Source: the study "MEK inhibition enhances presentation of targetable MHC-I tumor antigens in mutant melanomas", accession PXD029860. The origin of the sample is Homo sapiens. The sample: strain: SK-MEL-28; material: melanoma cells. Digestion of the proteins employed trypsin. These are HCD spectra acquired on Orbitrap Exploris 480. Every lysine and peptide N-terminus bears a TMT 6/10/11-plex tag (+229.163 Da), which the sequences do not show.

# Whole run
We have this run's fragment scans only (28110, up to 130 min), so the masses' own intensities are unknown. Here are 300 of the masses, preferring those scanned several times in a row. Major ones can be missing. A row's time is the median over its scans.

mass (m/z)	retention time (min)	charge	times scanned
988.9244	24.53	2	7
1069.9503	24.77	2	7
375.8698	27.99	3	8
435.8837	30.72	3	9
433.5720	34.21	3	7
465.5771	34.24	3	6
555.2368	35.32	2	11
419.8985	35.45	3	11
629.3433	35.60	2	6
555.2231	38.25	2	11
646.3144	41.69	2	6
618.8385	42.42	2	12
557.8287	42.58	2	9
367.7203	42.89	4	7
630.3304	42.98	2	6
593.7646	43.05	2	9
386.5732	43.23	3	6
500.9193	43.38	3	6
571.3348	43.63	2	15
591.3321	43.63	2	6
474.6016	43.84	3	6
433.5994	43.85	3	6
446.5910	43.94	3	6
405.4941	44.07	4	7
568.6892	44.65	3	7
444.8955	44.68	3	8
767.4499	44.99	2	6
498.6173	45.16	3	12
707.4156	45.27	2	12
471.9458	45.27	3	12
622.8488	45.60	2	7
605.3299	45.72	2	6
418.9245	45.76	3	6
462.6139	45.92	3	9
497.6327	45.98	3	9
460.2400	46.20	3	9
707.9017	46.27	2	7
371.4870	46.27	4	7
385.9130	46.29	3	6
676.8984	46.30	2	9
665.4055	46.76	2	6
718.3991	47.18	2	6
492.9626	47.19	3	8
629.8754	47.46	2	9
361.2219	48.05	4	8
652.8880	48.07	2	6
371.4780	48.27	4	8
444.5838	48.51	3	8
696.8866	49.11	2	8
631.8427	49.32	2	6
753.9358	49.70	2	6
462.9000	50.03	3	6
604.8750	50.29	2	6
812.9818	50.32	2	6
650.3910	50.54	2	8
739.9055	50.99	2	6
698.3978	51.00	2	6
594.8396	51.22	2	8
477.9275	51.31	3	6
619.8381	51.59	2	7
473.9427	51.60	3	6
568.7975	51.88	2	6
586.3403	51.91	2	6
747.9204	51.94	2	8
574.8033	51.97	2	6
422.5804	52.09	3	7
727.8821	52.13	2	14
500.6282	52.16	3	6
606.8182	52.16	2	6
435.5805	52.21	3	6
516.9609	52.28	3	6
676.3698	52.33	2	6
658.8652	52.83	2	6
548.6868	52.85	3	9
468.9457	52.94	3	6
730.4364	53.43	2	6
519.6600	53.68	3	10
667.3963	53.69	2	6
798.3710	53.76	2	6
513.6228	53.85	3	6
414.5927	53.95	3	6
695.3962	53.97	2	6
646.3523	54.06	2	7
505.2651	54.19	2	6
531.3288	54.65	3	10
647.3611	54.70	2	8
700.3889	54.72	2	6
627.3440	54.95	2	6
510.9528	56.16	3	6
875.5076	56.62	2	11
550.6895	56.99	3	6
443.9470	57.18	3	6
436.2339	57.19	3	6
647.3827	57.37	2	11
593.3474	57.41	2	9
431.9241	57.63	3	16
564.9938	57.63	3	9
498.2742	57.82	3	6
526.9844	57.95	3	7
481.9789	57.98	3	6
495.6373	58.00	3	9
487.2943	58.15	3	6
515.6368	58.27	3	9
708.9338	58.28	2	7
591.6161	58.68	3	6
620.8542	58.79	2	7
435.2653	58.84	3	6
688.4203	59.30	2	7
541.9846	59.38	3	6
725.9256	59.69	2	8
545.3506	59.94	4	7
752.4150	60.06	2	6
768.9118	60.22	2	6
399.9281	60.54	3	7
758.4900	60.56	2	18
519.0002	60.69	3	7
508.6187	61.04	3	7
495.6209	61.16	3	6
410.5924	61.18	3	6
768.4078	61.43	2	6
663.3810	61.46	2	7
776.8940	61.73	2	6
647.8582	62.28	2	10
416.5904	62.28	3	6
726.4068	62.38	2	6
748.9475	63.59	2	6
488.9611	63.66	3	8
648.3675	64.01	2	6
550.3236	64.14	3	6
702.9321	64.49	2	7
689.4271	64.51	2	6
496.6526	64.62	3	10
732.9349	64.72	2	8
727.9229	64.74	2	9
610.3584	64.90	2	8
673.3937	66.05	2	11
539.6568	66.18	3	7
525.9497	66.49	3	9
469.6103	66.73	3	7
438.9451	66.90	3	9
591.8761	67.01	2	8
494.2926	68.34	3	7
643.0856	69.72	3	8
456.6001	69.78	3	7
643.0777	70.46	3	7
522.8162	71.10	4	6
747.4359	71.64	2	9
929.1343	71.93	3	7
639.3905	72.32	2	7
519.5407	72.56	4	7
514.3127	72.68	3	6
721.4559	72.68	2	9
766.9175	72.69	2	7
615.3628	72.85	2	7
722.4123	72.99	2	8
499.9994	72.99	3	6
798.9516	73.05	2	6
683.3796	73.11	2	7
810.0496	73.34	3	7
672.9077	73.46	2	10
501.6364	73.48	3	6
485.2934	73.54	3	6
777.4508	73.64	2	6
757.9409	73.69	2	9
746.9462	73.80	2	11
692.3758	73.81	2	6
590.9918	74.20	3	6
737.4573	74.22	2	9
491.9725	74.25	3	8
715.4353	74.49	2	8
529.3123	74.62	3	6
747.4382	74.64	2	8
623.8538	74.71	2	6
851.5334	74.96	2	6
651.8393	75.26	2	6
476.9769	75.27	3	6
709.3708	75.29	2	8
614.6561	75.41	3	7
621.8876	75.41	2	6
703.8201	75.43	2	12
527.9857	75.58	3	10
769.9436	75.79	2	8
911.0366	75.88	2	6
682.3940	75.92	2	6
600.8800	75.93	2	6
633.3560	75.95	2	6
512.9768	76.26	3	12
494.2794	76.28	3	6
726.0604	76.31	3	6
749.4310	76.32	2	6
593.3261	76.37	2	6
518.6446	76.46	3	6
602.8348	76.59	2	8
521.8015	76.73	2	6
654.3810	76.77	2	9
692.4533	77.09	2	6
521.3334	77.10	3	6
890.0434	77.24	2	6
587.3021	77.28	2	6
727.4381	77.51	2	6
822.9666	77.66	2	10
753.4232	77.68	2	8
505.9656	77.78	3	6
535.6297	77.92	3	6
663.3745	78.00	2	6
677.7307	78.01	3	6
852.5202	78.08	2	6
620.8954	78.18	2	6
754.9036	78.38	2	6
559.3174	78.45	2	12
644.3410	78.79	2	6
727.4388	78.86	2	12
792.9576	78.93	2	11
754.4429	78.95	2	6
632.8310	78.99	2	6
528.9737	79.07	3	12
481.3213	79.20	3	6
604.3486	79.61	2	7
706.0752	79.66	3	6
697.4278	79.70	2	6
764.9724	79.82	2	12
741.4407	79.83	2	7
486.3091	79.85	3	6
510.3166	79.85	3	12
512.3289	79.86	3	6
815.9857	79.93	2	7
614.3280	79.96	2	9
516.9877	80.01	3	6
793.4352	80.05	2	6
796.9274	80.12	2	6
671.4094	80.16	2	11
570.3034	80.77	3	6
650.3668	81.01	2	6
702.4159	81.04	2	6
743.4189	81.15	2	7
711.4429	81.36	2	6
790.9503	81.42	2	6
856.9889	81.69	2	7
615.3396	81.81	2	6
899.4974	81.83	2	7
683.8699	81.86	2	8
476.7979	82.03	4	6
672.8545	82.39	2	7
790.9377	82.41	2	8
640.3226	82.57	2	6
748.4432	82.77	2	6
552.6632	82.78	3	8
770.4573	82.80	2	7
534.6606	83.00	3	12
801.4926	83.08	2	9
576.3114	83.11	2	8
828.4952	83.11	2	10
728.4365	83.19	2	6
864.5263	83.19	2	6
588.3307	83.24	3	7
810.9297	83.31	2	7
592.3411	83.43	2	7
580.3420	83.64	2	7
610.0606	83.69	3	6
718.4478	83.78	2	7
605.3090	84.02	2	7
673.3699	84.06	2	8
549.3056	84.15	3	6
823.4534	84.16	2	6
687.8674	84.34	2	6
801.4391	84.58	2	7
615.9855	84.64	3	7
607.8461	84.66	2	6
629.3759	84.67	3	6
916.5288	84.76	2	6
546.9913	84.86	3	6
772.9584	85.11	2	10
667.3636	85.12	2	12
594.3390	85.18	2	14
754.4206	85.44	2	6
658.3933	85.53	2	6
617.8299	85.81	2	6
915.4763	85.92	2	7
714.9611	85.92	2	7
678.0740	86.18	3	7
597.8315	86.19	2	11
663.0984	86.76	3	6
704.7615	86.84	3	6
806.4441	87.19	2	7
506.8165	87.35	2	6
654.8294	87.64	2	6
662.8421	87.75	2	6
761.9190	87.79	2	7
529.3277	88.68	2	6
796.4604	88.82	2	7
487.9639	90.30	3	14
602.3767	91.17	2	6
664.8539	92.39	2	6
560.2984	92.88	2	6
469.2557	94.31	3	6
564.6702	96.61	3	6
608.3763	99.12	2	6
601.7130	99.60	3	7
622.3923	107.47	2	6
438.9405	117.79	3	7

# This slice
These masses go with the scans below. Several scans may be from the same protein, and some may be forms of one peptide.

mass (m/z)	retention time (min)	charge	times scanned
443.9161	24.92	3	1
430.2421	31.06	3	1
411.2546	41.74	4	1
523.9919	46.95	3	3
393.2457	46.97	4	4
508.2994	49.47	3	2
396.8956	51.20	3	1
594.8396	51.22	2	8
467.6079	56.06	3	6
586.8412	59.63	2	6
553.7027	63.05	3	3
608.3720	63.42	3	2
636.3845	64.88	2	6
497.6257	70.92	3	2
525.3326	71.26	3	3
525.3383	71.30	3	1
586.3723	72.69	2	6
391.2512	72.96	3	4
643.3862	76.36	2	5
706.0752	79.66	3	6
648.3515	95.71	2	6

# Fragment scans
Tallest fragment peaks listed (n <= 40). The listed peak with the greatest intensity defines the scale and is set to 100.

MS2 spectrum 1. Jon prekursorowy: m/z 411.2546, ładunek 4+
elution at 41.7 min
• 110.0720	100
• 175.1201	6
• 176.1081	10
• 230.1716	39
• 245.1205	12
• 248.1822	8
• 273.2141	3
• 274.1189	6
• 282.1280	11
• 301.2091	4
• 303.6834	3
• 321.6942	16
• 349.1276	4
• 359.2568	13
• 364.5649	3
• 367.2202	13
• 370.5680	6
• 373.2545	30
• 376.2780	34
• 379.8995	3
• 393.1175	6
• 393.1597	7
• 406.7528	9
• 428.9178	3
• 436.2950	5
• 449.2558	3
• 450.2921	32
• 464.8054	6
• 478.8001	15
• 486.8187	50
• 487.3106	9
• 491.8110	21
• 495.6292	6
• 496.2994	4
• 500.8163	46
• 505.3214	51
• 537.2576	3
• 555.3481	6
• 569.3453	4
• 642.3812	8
What it could be: {"ASKPGTHEK": "high, 98%"}
Fragment annotation:
110.0720 H immonium
505.3214 y2
500.8163 b6 2+
230.1716 whole tag
376.2780 y1
450.2921 b5 2+
373.2545 b3 2+
491.8110 b6-H2O 2+
321.6942 y3 2+
406.7528 precursor-H2O 4+
487.3106 y2-H2O
642.3812 y3
301.2091 b1
569.3453 b7 2+
449.2558 y6 2+
379.8995 b7 3+
273.2141 a1

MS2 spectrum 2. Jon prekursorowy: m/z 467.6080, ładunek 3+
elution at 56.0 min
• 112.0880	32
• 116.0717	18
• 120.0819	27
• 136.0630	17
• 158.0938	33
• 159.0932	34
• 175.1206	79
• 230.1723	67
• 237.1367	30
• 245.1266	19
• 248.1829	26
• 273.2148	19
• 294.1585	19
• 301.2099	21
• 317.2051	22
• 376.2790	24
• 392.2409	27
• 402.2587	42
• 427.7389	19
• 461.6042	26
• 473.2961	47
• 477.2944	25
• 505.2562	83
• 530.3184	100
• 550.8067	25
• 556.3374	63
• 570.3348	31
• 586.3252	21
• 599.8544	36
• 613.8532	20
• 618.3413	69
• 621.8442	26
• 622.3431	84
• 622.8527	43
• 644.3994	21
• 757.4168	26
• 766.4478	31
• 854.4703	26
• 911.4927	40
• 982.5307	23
What it could be: {"ATAGPRLGWSR": "high, 99%"}
Fragment annotation:
530.3184 b4
505.2562 y4
175.1206 y1
618.3413 y5
230.1723 whole tag
473.2961 b3
402.2587 b2
911.4927 y8-NH3
159.0932 W immonium
158.0938 y1-NH3
112.0880 R-NH3 immonium
570.3348 b9 2+
766.4478 b6-NH3
392.2409 b6 2+
757.4168 y6-NH3
461.6042 precursor-H2O 3+
854.4703 y7-NH3
477.2944 b8 2+
550.8067 y10 2+
982.5307 y9-NH3
301.2099 b1
613.8532 b10 2+
273.2148 a1
427.7389 y7-NH3 2+
245.1266 y2-NH3

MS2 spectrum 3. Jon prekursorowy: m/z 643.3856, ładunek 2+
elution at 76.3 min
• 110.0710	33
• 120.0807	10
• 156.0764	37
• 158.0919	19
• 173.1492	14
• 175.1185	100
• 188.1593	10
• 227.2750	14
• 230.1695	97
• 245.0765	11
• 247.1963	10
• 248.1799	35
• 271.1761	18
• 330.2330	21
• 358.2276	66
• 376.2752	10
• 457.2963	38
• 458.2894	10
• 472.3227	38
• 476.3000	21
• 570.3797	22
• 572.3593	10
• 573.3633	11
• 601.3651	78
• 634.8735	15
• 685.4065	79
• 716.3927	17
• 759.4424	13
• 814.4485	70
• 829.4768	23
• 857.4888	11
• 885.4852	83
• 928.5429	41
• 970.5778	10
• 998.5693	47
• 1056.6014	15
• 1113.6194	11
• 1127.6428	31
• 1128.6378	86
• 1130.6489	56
What it could be: {"QVLDEALLR": "high, 99%"}
Fragment annotation:
175.1185 y1
230.1695 whole tag
885.4852 b6
685.4065 b4
601.3651 y5
814.4485 b5
358.2276 b1
998.5693 b7
928.5429 y8
472.3227 y4
457.2963 b2
829.4768 y7
570.3797 b3
330.2330 a1
158.0919 y1-NH3
271.1761 y2-NH3
716.3927 y6
634.8735 precursor-NH3 2+
857.4888 a6
245.0765 int(DE)
970.5778 a7

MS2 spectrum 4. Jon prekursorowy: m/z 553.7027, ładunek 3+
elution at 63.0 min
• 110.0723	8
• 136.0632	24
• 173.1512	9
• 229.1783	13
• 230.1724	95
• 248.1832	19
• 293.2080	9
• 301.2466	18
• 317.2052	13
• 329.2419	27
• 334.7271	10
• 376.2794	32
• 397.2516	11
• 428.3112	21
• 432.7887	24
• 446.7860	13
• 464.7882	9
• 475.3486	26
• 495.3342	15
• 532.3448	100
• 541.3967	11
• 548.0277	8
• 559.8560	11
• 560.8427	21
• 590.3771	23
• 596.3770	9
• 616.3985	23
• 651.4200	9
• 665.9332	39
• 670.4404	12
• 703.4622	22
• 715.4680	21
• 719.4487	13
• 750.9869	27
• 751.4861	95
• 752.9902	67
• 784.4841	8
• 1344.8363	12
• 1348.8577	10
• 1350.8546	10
What it could be: {"VVLENAAKK": "high, 99%"}
Fragment annotation:
230.1724 whole tag
665.9332 y8 2+
376.2794 y1
329.2419 b1
616.3985 y7 2+
428.3112 b2
301.2466 a1
495.3342 y5 2+
670.4404 b4
541.3967 b3
559.8560 y6 2+
784.4841 b5
548.0277 precursor-NH3 3+

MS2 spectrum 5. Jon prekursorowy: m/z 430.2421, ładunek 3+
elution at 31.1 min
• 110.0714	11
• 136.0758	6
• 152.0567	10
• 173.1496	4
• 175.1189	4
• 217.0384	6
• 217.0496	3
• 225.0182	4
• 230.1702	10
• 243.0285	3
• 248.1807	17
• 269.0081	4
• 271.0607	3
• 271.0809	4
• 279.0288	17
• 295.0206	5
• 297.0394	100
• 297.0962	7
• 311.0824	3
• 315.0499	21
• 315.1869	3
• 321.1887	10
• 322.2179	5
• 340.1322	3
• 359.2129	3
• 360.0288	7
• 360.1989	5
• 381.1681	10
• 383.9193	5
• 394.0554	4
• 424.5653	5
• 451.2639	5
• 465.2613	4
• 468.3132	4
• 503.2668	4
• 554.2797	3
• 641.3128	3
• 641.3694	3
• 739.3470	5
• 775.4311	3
What it could be: {"RVYSGHQGR": "medium, 75%", "something unlisted": "very low, 25%"}
Fragment annotation:
110.0714 H immonium
230.1702 whole tag
136.0758 Y immonium
424.5653 precursor-NH3 3+
360.1989 y3
468.3132 b2-NH3
465.2613 b6 2+
175.1189 y1
359.2129 b4-H2O 2+
775.4311 b5-NH3
554.2797 y5
641.3128 y6

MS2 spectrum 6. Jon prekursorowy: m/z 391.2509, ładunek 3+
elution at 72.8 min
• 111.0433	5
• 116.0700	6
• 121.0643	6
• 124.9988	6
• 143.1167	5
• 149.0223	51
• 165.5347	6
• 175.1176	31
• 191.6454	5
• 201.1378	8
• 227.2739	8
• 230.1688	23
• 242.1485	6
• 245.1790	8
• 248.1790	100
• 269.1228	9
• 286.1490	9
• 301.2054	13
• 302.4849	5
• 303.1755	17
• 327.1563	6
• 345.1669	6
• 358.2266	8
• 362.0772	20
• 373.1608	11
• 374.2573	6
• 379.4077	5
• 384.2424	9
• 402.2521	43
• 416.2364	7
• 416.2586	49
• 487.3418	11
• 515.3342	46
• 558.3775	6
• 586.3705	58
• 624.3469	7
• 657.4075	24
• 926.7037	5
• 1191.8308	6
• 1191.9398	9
What it could be: {"ATLAAVLQR": "high, 99%"}
Fragment annotation:
586.3705 b4
416.2586 y3
515.3342 b3
402.2521 b2
175.1176 y1
657.4075 b5
230.1688 whole tag
303.1755 y2
301.2054 b1
487.3418 a3
286.1490 y2-NH3
384.2424 b2-H2O
242.1485 int(LQ)
558.3775 a4
374.2573 a2

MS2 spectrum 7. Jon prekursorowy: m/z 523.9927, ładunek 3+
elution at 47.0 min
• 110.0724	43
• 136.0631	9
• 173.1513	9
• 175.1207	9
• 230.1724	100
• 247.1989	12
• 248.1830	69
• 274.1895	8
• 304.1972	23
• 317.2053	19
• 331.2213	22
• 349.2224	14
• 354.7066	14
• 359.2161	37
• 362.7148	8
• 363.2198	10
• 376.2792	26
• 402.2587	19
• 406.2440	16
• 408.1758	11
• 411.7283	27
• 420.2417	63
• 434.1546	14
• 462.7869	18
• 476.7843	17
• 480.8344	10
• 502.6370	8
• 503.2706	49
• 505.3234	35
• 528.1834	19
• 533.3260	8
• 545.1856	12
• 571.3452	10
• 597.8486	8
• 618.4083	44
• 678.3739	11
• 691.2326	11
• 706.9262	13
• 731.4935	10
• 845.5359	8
What it could be: {"RTTHNIIEK": "high, 98%"}
Fragment annotation:
230.1724 whole tag
420.2417 b5 2+
618.4083 y3
110.0724 H immonium
505.3234 y2
411.7283 b5-NH3 2+
376.2792 y1
476.7843 b6 2+
354.7066 b4-NH3 2+
731.4935 y4
363.2198 b4 2+
571.3452 b3-NH3
845.5359 y5
533.3260 b7 2+
597.8486 b8 2+

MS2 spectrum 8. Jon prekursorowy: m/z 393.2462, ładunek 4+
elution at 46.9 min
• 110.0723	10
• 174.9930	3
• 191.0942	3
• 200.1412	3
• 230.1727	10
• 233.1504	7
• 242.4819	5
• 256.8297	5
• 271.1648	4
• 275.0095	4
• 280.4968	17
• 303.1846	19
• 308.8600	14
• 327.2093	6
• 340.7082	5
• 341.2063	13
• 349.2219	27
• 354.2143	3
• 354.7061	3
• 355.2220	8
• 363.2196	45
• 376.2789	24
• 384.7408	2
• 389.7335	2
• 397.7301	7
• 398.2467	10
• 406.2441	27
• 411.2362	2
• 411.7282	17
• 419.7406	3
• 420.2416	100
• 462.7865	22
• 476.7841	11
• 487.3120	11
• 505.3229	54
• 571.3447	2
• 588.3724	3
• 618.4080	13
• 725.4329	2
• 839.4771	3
Same neutral mass as scan 7, in a different charge state and at about the same time. Shared peaks include that scan's b4 2+, b5 2+, b6 2+, y1, y2 and y3.
What it could be: {"RTTHNIIEK": "high, 99%"}
Fragment annotation:
420.2416 b5 2+
505.3229 y2
363.2196 b4 2+
376.2789 y1
280.4968 b5 3+
411.7282 b5-NH3 2+
618.4080 y3
487.3120 y2-H2O
476.7841 b6 2+
110.0723 H immonium
230.1727 whole tag
242.4819 b4 3+
588.3724 b3
354.2143 b4-H2O 2+
354.7061 b4-NH3 2+
839.4771 b5
571.3447 b3-NH3
725.4329 b4
411.2362 b5-H2O 2+

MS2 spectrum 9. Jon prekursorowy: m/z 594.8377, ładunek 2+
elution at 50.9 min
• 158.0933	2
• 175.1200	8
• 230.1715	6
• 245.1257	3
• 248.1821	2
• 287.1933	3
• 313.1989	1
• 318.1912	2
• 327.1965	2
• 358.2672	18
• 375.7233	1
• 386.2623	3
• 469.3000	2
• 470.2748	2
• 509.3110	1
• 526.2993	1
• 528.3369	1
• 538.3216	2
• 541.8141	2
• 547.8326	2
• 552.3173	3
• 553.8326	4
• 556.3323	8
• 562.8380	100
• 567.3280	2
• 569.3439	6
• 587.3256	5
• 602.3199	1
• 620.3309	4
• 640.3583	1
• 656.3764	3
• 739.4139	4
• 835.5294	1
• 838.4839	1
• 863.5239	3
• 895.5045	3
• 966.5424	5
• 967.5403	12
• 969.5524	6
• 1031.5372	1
What it could be: {"GVM[+15.9949]SPPLSR": "high, 99%"}
Fragment annotation:
562.8380 precursor-CH4SO 2+
358.2672 a2
556.3323 b4-CH4SO
175.1200 y1
569.3439 y5
230.1715 whole tag
620.3309 b4
739.4139 y7-CH4SO
245.1257 y2-NH3
386.2623 b2
287.1933 b1
552.3173 y5-NH3
656.3764 y6
863.5239 b7-CH4SO
469.3000 b3-CH4SO
158.0933 y1-NH3
602.3199 b4-H2O
838.4839 y8-CH4SO

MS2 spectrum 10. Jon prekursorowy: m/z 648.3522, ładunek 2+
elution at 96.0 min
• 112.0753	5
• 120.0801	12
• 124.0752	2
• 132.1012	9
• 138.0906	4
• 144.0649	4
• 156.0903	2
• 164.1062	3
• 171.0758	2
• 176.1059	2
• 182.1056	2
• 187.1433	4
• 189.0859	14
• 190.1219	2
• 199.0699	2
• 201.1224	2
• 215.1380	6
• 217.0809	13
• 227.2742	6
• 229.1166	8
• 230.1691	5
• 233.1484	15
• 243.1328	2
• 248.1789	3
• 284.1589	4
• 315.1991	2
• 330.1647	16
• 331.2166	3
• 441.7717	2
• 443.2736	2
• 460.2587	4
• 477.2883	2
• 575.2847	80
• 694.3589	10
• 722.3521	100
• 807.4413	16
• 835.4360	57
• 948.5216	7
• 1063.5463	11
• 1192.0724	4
What it could be: {"TEDFIIDTL": "high, 99%"}
Fragment annotation:
722.3521 b4
575.2847 b3
835.4360 b5
807.4413 a5
330.1647 y3-H2O
233.1484 y2
189.0859 int(DT-CO)
217.0809 int(DT)
120.0801 F immonium
1063.5463 b7
694.3589 a4
132.1012 y1
229.1166 int(ID)
948.5216 b6
215.1380 y2-H2O
230.1691 whole tag
460.2587 b2
331.2166 b1
201.1224 int(ID-CO)
199.0699 int(DT-H2O)

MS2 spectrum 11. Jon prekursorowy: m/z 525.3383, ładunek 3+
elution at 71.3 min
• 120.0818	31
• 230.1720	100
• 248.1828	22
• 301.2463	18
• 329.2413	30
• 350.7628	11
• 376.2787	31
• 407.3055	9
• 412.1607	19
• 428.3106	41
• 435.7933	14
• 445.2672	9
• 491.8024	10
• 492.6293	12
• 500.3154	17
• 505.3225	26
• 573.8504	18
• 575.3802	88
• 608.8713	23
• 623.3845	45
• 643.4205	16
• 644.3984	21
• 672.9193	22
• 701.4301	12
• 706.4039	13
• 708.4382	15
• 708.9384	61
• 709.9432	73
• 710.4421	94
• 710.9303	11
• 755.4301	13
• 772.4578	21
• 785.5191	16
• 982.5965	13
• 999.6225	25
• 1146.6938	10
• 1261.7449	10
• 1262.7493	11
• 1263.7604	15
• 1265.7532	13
What it could be: {"VVFPLQREK": "fairly high, 90%"}
Fragment annotation:
230.1720 whole tag
575.3802 b3
623.3845 y8 2+
428.3106 b2
376.2787 y1
120.0818 F immonium
329.2413 b1
505.3225 y2
999.6225 y6
772.4578 y4-NH3
644.3984 y3-NH3
301.2463 a1
573.8504 y7 2+
500.3154 y6 2+
643.4205 y3-H2O
785.5191 b5
982.5965 y6-NH3
1146.6938 y7
491.8024 y6-NH3 2+

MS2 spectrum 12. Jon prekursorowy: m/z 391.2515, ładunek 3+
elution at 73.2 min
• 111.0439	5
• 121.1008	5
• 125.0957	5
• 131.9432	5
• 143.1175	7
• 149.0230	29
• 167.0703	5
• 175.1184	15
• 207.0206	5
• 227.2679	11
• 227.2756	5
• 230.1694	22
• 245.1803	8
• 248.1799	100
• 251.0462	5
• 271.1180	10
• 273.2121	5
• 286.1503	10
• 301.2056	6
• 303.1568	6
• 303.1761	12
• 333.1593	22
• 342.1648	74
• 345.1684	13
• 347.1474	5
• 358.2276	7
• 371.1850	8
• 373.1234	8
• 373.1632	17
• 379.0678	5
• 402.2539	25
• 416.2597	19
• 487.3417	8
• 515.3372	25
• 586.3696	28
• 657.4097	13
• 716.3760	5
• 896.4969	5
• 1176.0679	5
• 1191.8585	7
Same precursor as scan 6 and at about the same time. Shared peaks include scan 6's b1, b2, b3, b4, b5, y1, y2 and y3.
What it could be: {"ATLAAVLQR": "high, 99%"}
Fragment annotation:
586.3696 b4
402.2539 b2
515.3372 b3
230.1694 whole tag
416.2597 y3
175.1184 y1
657.4097 b5
303.1761 y2
286.1503 y2-NH3
487.3417 a3
301.2056 b1
273.2121 a1

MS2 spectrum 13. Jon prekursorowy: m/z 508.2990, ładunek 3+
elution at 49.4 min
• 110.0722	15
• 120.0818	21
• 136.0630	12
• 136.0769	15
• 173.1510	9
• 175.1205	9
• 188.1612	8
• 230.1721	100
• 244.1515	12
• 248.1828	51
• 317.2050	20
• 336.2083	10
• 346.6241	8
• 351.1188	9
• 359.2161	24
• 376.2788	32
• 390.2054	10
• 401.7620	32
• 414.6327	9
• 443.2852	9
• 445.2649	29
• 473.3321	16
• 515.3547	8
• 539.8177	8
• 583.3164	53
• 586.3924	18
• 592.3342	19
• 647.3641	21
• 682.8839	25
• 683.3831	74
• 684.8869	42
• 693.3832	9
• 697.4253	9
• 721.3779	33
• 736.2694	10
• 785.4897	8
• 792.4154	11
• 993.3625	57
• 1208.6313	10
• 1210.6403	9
What it could be: {"SQFEAQARK": "high, 99%"}
Fragment annotation:
230.1721 whole tag
721.3779 b4
401.7620 y5 2+
376.2788 y1
445.2649 b2
120.0818 F immonium
317.2050 b1
592.3342 b3
586.3924 y3-NH3
792.4154 b5
693.3832 a4
515.3547 y2-NH3
785.4897 y5-NH3
539.8177 y7 2+

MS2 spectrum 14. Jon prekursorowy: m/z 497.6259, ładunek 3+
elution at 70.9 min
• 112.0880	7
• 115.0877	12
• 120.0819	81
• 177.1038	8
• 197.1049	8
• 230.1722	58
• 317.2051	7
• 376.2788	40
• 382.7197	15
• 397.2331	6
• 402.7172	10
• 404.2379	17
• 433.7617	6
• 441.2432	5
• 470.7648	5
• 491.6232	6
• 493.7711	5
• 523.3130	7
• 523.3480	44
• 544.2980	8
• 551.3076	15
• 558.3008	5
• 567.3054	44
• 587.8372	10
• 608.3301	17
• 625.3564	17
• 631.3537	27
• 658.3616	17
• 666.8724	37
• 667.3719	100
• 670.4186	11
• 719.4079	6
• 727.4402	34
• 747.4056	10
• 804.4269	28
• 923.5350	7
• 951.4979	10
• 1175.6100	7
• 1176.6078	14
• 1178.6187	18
What it could be: {"SSFGRGFFK": "high, 99%"}
Fragment annotation:
120.0819 F immonium
230.1722 whole tag
523.3480 y2
376.2788 y1
727.4402 y4
804.4269 b6-NH3
404.2379 b2
608.3301 b4
382.7197 b5 2+
551.3076 b3
670.4186 y3
587.8372 y8 2+
402.7172 b6-NH3 2+
747.4056 b5-NH3
951.4979 b7-NH3
523.3130 a3
112.0880 R-NH3 immonium
923.5350 y6-NH3
317.2051 b1
433.7617 y5-NH3 2+
491.6232 precursor-H2O 3+
558.3008 b8 2+

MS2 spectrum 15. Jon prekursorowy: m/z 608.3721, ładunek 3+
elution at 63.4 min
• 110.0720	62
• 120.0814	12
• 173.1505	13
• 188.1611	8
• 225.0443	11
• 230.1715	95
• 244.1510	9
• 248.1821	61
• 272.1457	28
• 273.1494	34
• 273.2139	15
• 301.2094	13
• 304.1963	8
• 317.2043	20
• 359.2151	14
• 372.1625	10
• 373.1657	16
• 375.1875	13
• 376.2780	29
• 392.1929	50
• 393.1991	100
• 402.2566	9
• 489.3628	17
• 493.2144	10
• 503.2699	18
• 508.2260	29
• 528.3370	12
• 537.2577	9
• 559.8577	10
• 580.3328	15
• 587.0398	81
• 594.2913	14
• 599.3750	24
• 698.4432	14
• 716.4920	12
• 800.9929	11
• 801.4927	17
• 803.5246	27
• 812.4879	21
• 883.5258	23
What it could be: {"AVQAVNAHSNILK": "high, 99%"}
Fragment annotation:
230.1715 whole tag
110.0720 H immonium
376.2780 y1
803.5246 y5
599.3750 b4
883.5258 b7
812.4879 b6
489.3628 y2
273.2139 a1
698.4432 b5
301.2094 b1
528.3370 b3
716.4920 y4

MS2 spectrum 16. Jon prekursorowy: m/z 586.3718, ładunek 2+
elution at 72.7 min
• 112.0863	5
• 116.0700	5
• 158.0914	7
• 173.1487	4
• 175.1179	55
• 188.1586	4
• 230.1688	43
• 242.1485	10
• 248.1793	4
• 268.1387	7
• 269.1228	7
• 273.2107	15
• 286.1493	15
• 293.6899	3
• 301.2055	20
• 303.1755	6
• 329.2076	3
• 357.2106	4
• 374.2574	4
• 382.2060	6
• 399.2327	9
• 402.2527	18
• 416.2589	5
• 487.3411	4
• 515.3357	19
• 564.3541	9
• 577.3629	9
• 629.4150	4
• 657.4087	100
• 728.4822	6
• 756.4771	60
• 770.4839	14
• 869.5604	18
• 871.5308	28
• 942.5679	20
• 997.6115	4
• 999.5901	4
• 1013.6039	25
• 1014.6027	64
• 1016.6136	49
Same neutral mass as scan 6, at another charge and at about the same time. Shared peaks include scan 6's b1, b2, b3, b5, y1, y2 and y3.
What it could be: {"ATLAAVLQR": "high, 99%"}
Fragment annotation:
657.4087 b5
756.4771 b6
175.1179 y1
230.1688 whole tag
871.5308 y8
301.2055 b1
515.3357 b3
869.5604 b7
402.2527 b2
286.1493 y2-NH3
273.2107 a1
770.4839 y7
242.1485 int(LQ)
577.3629 precursor-H2O 2+
399.2327 y3-NH3
158.0914 y1-NH3
303.1755 y2
728.4822 a6
112.0863 R-NH3 immonium
416.2589 y3
487.3411 a3
997.6115 b8
357.2106 int(TLAA)
629.4150 a5
374.2574 a2
329.2076 y6 2+

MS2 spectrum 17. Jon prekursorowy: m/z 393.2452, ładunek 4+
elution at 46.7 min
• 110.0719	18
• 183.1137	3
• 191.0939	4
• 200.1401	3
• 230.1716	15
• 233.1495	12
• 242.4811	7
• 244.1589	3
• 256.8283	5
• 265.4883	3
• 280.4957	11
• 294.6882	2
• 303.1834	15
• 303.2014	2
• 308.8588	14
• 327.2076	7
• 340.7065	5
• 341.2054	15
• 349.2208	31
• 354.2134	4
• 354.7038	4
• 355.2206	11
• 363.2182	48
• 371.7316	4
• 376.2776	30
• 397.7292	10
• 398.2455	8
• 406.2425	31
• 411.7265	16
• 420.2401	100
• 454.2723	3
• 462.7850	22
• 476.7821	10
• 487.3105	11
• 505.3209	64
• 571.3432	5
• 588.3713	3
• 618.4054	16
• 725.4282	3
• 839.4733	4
The same precursor as scan 8 and at about the same time. Recurring here: that scan's b4 3+, b5, b5 2+, b5 3+, b6 2+, y1, y2 and y3.
What it could be: {"RTTHNIIEK": "high, 99%"}
Fragment annotation:
420.2401 b5 2+
505.3209 y2
363.2182 b4 2+
376.2776 y1
110.0719 H immonium
618.4054 y3
411.7265 b5-NH3 2+
230.1716 whole tag
280.4957 b5 3+
487.3105 y2-H2O
476.7821 b6 2+
242.4811 b4 3+
571.3432 b3-NH3
354.7038 b4-NH3 2+
839.4733 b5
354.2134 b4-H2O 2+
588.3713 b3
725.4282 b4
294.6882 b3 2+

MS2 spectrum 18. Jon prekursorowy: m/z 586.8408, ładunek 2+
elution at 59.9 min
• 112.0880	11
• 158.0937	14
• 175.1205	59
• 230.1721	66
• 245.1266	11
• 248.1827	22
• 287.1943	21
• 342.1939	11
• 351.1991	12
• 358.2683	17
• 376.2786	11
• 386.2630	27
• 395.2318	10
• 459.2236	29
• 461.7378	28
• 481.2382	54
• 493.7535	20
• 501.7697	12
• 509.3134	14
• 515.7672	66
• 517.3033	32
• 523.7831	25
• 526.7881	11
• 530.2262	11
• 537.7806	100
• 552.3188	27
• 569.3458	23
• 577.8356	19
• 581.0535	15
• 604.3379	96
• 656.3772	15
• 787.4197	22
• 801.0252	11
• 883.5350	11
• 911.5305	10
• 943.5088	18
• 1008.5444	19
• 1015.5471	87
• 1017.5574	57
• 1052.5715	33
Compared with scan 9, the neutral mass is about 15.99 Da lighter. The peaks in common include that scan's b1, b2, y1, y5 and y6. Moved by the same mass: scan 9's b4 to 604.3379.
What it could be: {"GVMSPPLSR": "high, 99%"}
Fragment annotation:
604.3379 b4
230.1721 whole tag
175.1205 y1
517.3033 b3
552.3188 y5-NH3
386.2630 b2
569.3458 y5
787.4197 y7
287.1943 b1
577.8356 precursor-H2O 2+
358.2683 a2
656.3772 y6
158.0937 y1-NH3
112.0880 R-NH3 immonium
883.5350 a7
245.1266 y2-NH3
395.2318 int(SPPL)
911.5305 b7

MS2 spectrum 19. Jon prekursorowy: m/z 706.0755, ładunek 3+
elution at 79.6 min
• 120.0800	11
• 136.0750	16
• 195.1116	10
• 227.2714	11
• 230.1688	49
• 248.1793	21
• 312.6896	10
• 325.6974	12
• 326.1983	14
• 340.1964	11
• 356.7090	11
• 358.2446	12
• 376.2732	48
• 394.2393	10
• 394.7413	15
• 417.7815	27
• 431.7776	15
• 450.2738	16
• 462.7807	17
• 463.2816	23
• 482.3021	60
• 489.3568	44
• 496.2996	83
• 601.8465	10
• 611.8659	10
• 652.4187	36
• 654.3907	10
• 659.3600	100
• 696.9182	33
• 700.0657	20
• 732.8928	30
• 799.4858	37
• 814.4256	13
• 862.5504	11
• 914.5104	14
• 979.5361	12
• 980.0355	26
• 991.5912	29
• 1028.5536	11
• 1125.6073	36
What it could be: {"KQFEPNDFYLK": "high, 99%"}
Fragment annotation:
659.3600 b7 2+
496.2996 b4 2+
230.1688 whole tag
376.2732 y1
489.3568 y2
799.4858 y4
1125.6073 y7
652.4187 y3
732.8928 b8 2+
991.5912 b4
700.0657 precursor-H2O 3+
136.0750 Y immonium
431.7776 b3 2+
914.5104 y5
814.4256 b9 2+
358.2446 b2 2+
862.5504 b3
120.0800 F immonium
1028.5536 y6
601.8465 b6 2+

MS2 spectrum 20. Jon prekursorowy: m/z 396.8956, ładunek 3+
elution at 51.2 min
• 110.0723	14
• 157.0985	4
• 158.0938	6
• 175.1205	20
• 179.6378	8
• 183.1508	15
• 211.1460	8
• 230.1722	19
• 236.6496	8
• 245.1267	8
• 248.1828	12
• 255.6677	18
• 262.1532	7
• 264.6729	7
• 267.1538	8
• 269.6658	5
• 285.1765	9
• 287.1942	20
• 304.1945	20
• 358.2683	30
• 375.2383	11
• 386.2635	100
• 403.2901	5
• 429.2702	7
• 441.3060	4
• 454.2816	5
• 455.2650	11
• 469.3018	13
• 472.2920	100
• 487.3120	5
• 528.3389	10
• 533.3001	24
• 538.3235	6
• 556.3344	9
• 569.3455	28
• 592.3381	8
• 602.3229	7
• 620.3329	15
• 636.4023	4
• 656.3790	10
The same neutral mass as scan 9, at another charge and at about the same time. Shared peaks include that scan's b1, b2, b4, y1, y5 and y6.
What it could be: {"GVM[+15.9949]SPPLSR": "high, 99%"}
Fragment annotation:
472.2920 y4
386.2635 b2
358.2683 a2
569.3455 y5
533.3001 b3
175.1205 y1
287.1942 b1
230.1722 whole tag
620.3329 b4
183.1508 int(PL-CO)
469.3018 b3-CH4SO
375.2383 y3
455.2650 y4-NH3
656.3790 y6
556.3344 b4-CH4SO
285.1765 y5 2+
211.1460 int(PL)
236.6496 y4 2+
592.3381 a4
245.1267 y2-NH3
262.1532 y2
602.3229 b4-H2O
158.0938 y1-NH3
454.2816 y4-H2O

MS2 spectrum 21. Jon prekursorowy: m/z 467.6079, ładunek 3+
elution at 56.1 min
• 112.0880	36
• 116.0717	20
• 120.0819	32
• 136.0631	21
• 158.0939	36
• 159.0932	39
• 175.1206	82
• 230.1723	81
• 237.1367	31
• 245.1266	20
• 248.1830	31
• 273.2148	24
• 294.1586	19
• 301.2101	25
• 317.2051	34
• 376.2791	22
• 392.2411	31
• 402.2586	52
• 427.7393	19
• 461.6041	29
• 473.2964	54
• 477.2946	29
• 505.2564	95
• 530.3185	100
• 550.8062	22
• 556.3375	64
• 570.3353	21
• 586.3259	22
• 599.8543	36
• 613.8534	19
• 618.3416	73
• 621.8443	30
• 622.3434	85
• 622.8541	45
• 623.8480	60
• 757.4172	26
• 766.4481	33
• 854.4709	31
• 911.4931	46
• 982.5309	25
Same precursor as scan 2 and at about the same time. The peaks in common include that scan's b6 2+, b8 2+, b9 2+, b10 2+, y1, y4, y5 and y10 2+.
What it could be: {"ATAGPRLGWSR": "high, 99%"}
Fragment annotation:
530.3185 b4
505.2564 y4
175.1206 y1
230.1723 whole tag
618.3416 y5
473.2964 b3
402.2586 b2
911.4931 y8-NH3
159.0932 W immonium
112.0880 R-NH3 immonium
158.0939 y1-NH3
766.4481 b6-NH3
854.4709 y7-NH3
392.2411 b6 2+
477.2946 b8 2+
461.6041 precursor-H2O 3+
757.4172 y6-NH3
301.2101 b1
982.5309 y9-NH3
273.2148 a1
550.8062 y10 2+
570.3353 b9 2+
245.1266 y2-NH3
427.7393 y7-NH3 2+
613.8534 b10 2+

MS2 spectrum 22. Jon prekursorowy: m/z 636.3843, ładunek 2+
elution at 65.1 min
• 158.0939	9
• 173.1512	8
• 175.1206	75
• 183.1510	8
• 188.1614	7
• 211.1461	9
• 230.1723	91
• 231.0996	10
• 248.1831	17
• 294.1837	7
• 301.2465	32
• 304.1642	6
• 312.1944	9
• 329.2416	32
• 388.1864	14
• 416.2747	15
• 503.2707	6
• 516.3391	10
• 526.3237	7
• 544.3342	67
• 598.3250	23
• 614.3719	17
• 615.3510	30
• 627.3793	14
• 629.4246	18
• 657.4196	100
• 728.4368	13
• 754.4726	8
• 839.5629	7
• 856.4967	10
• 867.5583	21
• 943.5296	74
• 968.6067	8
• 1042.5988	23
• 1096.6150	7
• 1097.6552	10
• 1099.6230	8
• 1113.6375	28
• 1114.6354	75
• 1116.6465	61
What it could be: {"VSQLPLTER": "high, 99%"}
Fragment annotation:
657.4196 b4
230.1723 whole tag
175.1206 y1
943.5296 y8
544.3342 b3
301.2465 a1
329.2416 b1
615.3510 y5
598.3250 y5-NH3
867.5583 b6
629.4246 a4
416.2747 b2
627.3793 precursor-H2O 2+
388.1864 y3-NH3
728.4368 y6
231.0996 int(TE)
516.3391 a3
856.4967 y7
1097.6552 b8
211.1461 int(LP)
158.0939 y1-NH3
312.1944 int(PLT)
754.4726 b5
968.6067 b7
183.1510 int(LP-CO)
839.5629 a6
294.1837 int(PLT-H2O)
526.3237 b3-H2O
304.1642 y2

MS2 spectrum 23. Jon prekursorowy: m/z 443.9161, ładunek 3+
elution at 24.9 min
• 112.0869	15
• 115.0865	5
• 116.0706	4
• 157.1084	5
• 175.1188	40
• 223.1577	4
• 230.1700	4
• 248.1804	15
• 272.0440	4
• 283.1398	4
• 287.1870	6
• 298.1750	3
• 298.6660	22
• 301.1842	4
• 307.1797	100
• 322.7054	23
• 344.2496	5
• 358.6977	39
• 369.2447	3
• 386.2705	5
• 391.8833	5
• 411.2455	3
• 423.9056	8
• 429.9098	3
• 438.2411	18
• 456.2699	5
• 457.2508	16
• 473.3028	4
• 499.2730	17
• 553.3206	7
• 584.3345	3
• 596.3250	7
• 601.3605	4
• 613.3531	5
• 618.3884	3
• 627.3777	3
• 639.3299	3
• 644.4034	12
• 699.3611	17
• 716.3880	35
What it could be: none found

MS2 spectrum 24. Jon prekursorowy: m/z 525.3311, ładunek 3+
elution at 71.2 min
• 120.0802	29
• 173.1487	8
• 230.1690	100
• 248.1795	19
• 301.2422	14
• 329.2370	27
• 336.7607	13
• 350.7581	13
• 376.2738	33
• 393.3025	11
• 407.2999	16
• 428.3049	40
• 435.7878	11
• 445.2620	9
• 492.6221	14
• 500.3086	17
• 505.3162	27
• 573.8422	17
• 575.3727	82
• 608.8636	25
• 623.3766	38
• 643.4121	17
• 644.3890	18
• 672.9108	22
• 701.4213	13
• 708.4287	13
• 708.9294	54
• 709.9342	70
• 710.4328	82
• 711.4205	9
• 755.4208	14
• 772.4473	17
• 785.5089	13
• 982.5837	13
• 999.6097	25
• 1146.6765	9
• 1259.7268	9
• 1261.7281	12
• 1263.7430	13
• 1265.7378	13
The same precursor as scan 11 and at about the same time. Recurring here: that scan's b5, y1, y2, y6, y6 2+, y7, y7 2+ and y8 2+.
What it could be: {"VVFPLQREK": "fairly high, 90%"}
Fragment annotation:
230.1690 whole tag
575.3727 b3
428.3049 b2
623.3766 y8 2+
376.2738 y1
120.0802 F immonium
329.2370 b1
505.3162 y2
999.6097 y6
644.3890 y3-NH3
500.3086 y6 2+
573.8422 y7 2+
643.4121 y3-H2O
772.4473 y4-NH3
301.2422 a1
785.5089 b5
982.5837 y6-NH3
1146.6765 y7

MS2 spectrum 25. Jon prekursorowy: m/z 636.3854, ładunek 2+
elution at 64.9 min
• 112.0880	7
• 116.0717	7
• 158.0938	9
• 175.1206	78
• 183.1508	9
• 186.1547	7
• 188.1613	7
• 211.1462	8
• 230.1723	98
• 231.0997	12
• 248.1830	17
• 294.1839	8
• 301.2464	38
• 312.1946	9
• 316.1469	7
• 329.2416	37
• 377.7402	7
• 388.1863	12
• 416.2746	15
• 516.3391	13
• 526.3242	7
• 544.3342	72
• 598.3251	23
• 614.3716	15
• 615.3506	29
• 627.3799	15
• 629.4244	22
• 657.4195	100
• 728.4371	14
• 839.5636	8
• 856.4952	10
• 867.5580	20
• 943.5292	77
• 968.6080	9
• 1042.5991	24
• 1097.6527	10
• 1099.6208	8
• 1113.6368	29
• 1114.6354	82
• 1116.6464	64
The same precursor as scan 22 and at about the same time. The peaks in common include that scan's b6, b7, b8, y1, y5, y6, y7 and y8.
What it could be: {"VSQLPLTER": "high, 99%"}
Fragment annotation:
657.4195 b4
230.1723 whole tag
175.1206 y1
943.5292 y8
544.3342 b3
301.2464 a1
329.2416 b1
615.3506 y5
598.3251 y5-NH3
629.4244 a4
867.5580 b6
627.3799 precursor-H2O 2+
416.2746 b2
728.4371 y6
516.3391 a3
388.1863 y3-NH3
231.0997 int(TE)
1097.6527 b8
856.4952 y7
312.1946 int(PLT)
158.0938 y1-NH3
183.1508 int(LP-CO)
968.6080 b7
294.1839 int(PLT-H2O)
211.1462 int(LP)
839.5636 a6
112.0880 R-NH3 immonium
526.3242 b3-H2O

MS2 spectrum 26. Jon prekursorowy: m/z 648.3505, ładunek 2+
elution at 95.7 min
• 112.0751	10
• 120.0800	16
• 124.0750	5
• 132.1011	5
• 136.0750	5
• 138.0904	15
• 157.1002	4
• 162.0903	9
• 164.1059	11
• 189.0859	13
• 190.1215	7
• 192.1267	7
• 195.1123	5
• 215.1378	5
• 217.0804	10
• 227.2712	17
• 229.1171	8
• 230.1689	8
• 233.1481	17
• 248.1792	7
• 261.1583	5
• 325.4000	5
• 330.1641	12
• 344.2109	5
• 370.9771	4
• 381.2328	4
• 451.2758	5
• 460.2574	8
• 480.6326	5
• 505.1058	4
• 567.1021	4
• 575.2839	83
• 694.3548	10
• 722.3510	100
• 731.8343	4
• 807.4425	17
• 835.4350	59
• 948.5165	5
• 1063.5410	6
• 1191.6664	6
The same precursor as scan 10 and at about the same time. The peaks in common include that scan's b2, b3, b4, b5, b6, b7, y1 and y2.
What it could be: {"TEDFIIDTL": "high, 99%"}
Fragment annotation:
722.3510 b4
575.2839 b3
835.4350 b5
233.1481 y2
807.4425 a5
120.0800 F immonium
189.0859 int(DT-CO)
330.1641 y3-H2O
217.0804 int(DT)
694.3548 a4
229.1171 int(ID)
230.1689 whole tag
460.2574 b2
1063.5410 b7
261.1583 int(FI)
132.1011 y1
215.1378 y2-H2O
948.5165 b6

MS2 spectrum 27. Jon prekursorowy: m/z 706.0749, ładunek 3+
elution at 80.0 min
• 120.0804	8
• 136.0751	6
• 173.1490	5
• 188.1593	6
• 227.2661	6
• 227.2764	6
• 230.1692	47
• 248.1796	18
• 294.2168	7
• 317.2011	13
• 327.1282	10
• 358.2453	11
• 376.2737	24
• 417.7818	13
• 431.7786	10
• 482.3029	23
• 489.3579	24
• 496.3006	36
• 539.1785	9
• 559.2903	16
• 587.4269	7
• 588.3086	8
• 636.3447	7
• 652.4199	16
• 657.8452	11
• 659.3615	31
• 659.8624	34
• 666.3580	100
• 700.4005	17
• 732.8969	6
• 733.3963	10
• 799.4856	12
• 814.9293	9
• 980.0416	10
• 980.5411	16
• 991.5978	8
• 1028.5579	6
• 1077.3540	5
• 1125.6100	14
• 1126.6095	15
The same precursor as scan 19 and at about the same time. The peaks in common include scan 19's b7 2+, b8 2+, y1, y2, y3, y4, y6 and y7.
What it could be: {"KQFEPNDFYLK": "high, 99%"}
Fragment annotation:
230.1692 whole tag
496.3006 b4 2+
659.8624 b7 2+ isotope
659.3615 b7 2+
489.3579 y2
376.2737 y1
700.4005 precursor-NH3 3+
652.4199 y3
1126.6095 y7 isotope
1125.6100 y7
799.4856 y4
358.2453 b2 2+
327.1282 int(PND)
733.3963 b8 2+ isotope
431.7786 b3 2+
991.5978 b4
120.0804 F immonium
294.2168 b1 2+
587.4269 b1
1028.5579 y6
732.8969 b8 2+
136.0751 Y immonium

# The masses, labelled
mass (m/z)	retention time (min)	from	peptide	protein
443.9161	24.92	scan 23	unknown	-
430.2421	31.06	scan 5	RVYSGHQGR (uncertain)	DDX21, if the peptide is right
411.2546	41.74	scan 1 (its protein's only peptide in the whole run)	ASKPGTHEK	PHF3 (rests on one peptide)
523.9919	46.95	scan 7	RTTHNIIEK	SREBF2
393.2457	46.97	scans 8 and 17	RTTHNIIEK	SREBF2
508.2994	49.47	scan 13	SQFEAQARK	CPSF7
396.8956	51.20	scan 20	GVM[+15.9949]SPPLSR	SREBF2
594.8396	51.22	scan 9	GVM[+15.9949]SPPLSR	SREBF2
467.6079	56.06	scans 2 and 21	ATAGPRLGWSR	PPFIBP1
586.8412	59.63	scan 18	GVMSPPLSR	SREBF2
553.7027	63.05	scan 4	VVLENAAKK	EXOSC10
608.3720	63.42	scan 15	AVQAVNAHSNILK	IMMT
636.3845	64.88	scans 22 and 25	VSQLPLTER	NCAPD2
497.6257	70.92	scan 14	SSFGRGFFK	PPFIBP1
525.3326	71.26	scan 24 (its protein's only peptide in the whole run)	VVFPLQREK	POLQ (rests on one peptide)
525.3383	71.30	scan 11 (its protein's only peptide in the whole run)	VVFPLQREK	POLQ (rests on one peptide)
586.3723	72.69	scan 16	ATLAAVLQR	HK2
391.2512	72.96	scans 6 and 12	ATLAAVLQR	HK2
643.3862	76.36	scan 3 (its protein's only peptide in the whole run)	QVLDEALLR	RPUSD3 (rests on one peptide)
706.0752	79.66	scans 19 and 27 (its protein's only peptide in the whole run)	KQFEPNDFYLK	ADNP (rests on one peptide)
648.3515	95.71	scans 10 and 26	TEDFIIDTL	EXOSC10

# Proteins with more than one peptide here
- Scans 2, 14 and 21: 2 peptides of Liprin-beta-1 (PPFIBP1, Q86W92). These scans cover residues 523-531 and 621-631 of its 1011 residues.
- Scans 4, 10 and 26: 2 peptides of Exosome complex component 10 (EXOSC10, Q01780). These scans cover residues 335-343 and 771-779 of its 885 residues.
- Scans 7, 8, 9, 17, 18 and 20: 2 peptides of Sterol regulatory element-binding protein 2 (SREBF2, Q12772). These scans cover residues 332-340 and 852-860 of its 1141 residues.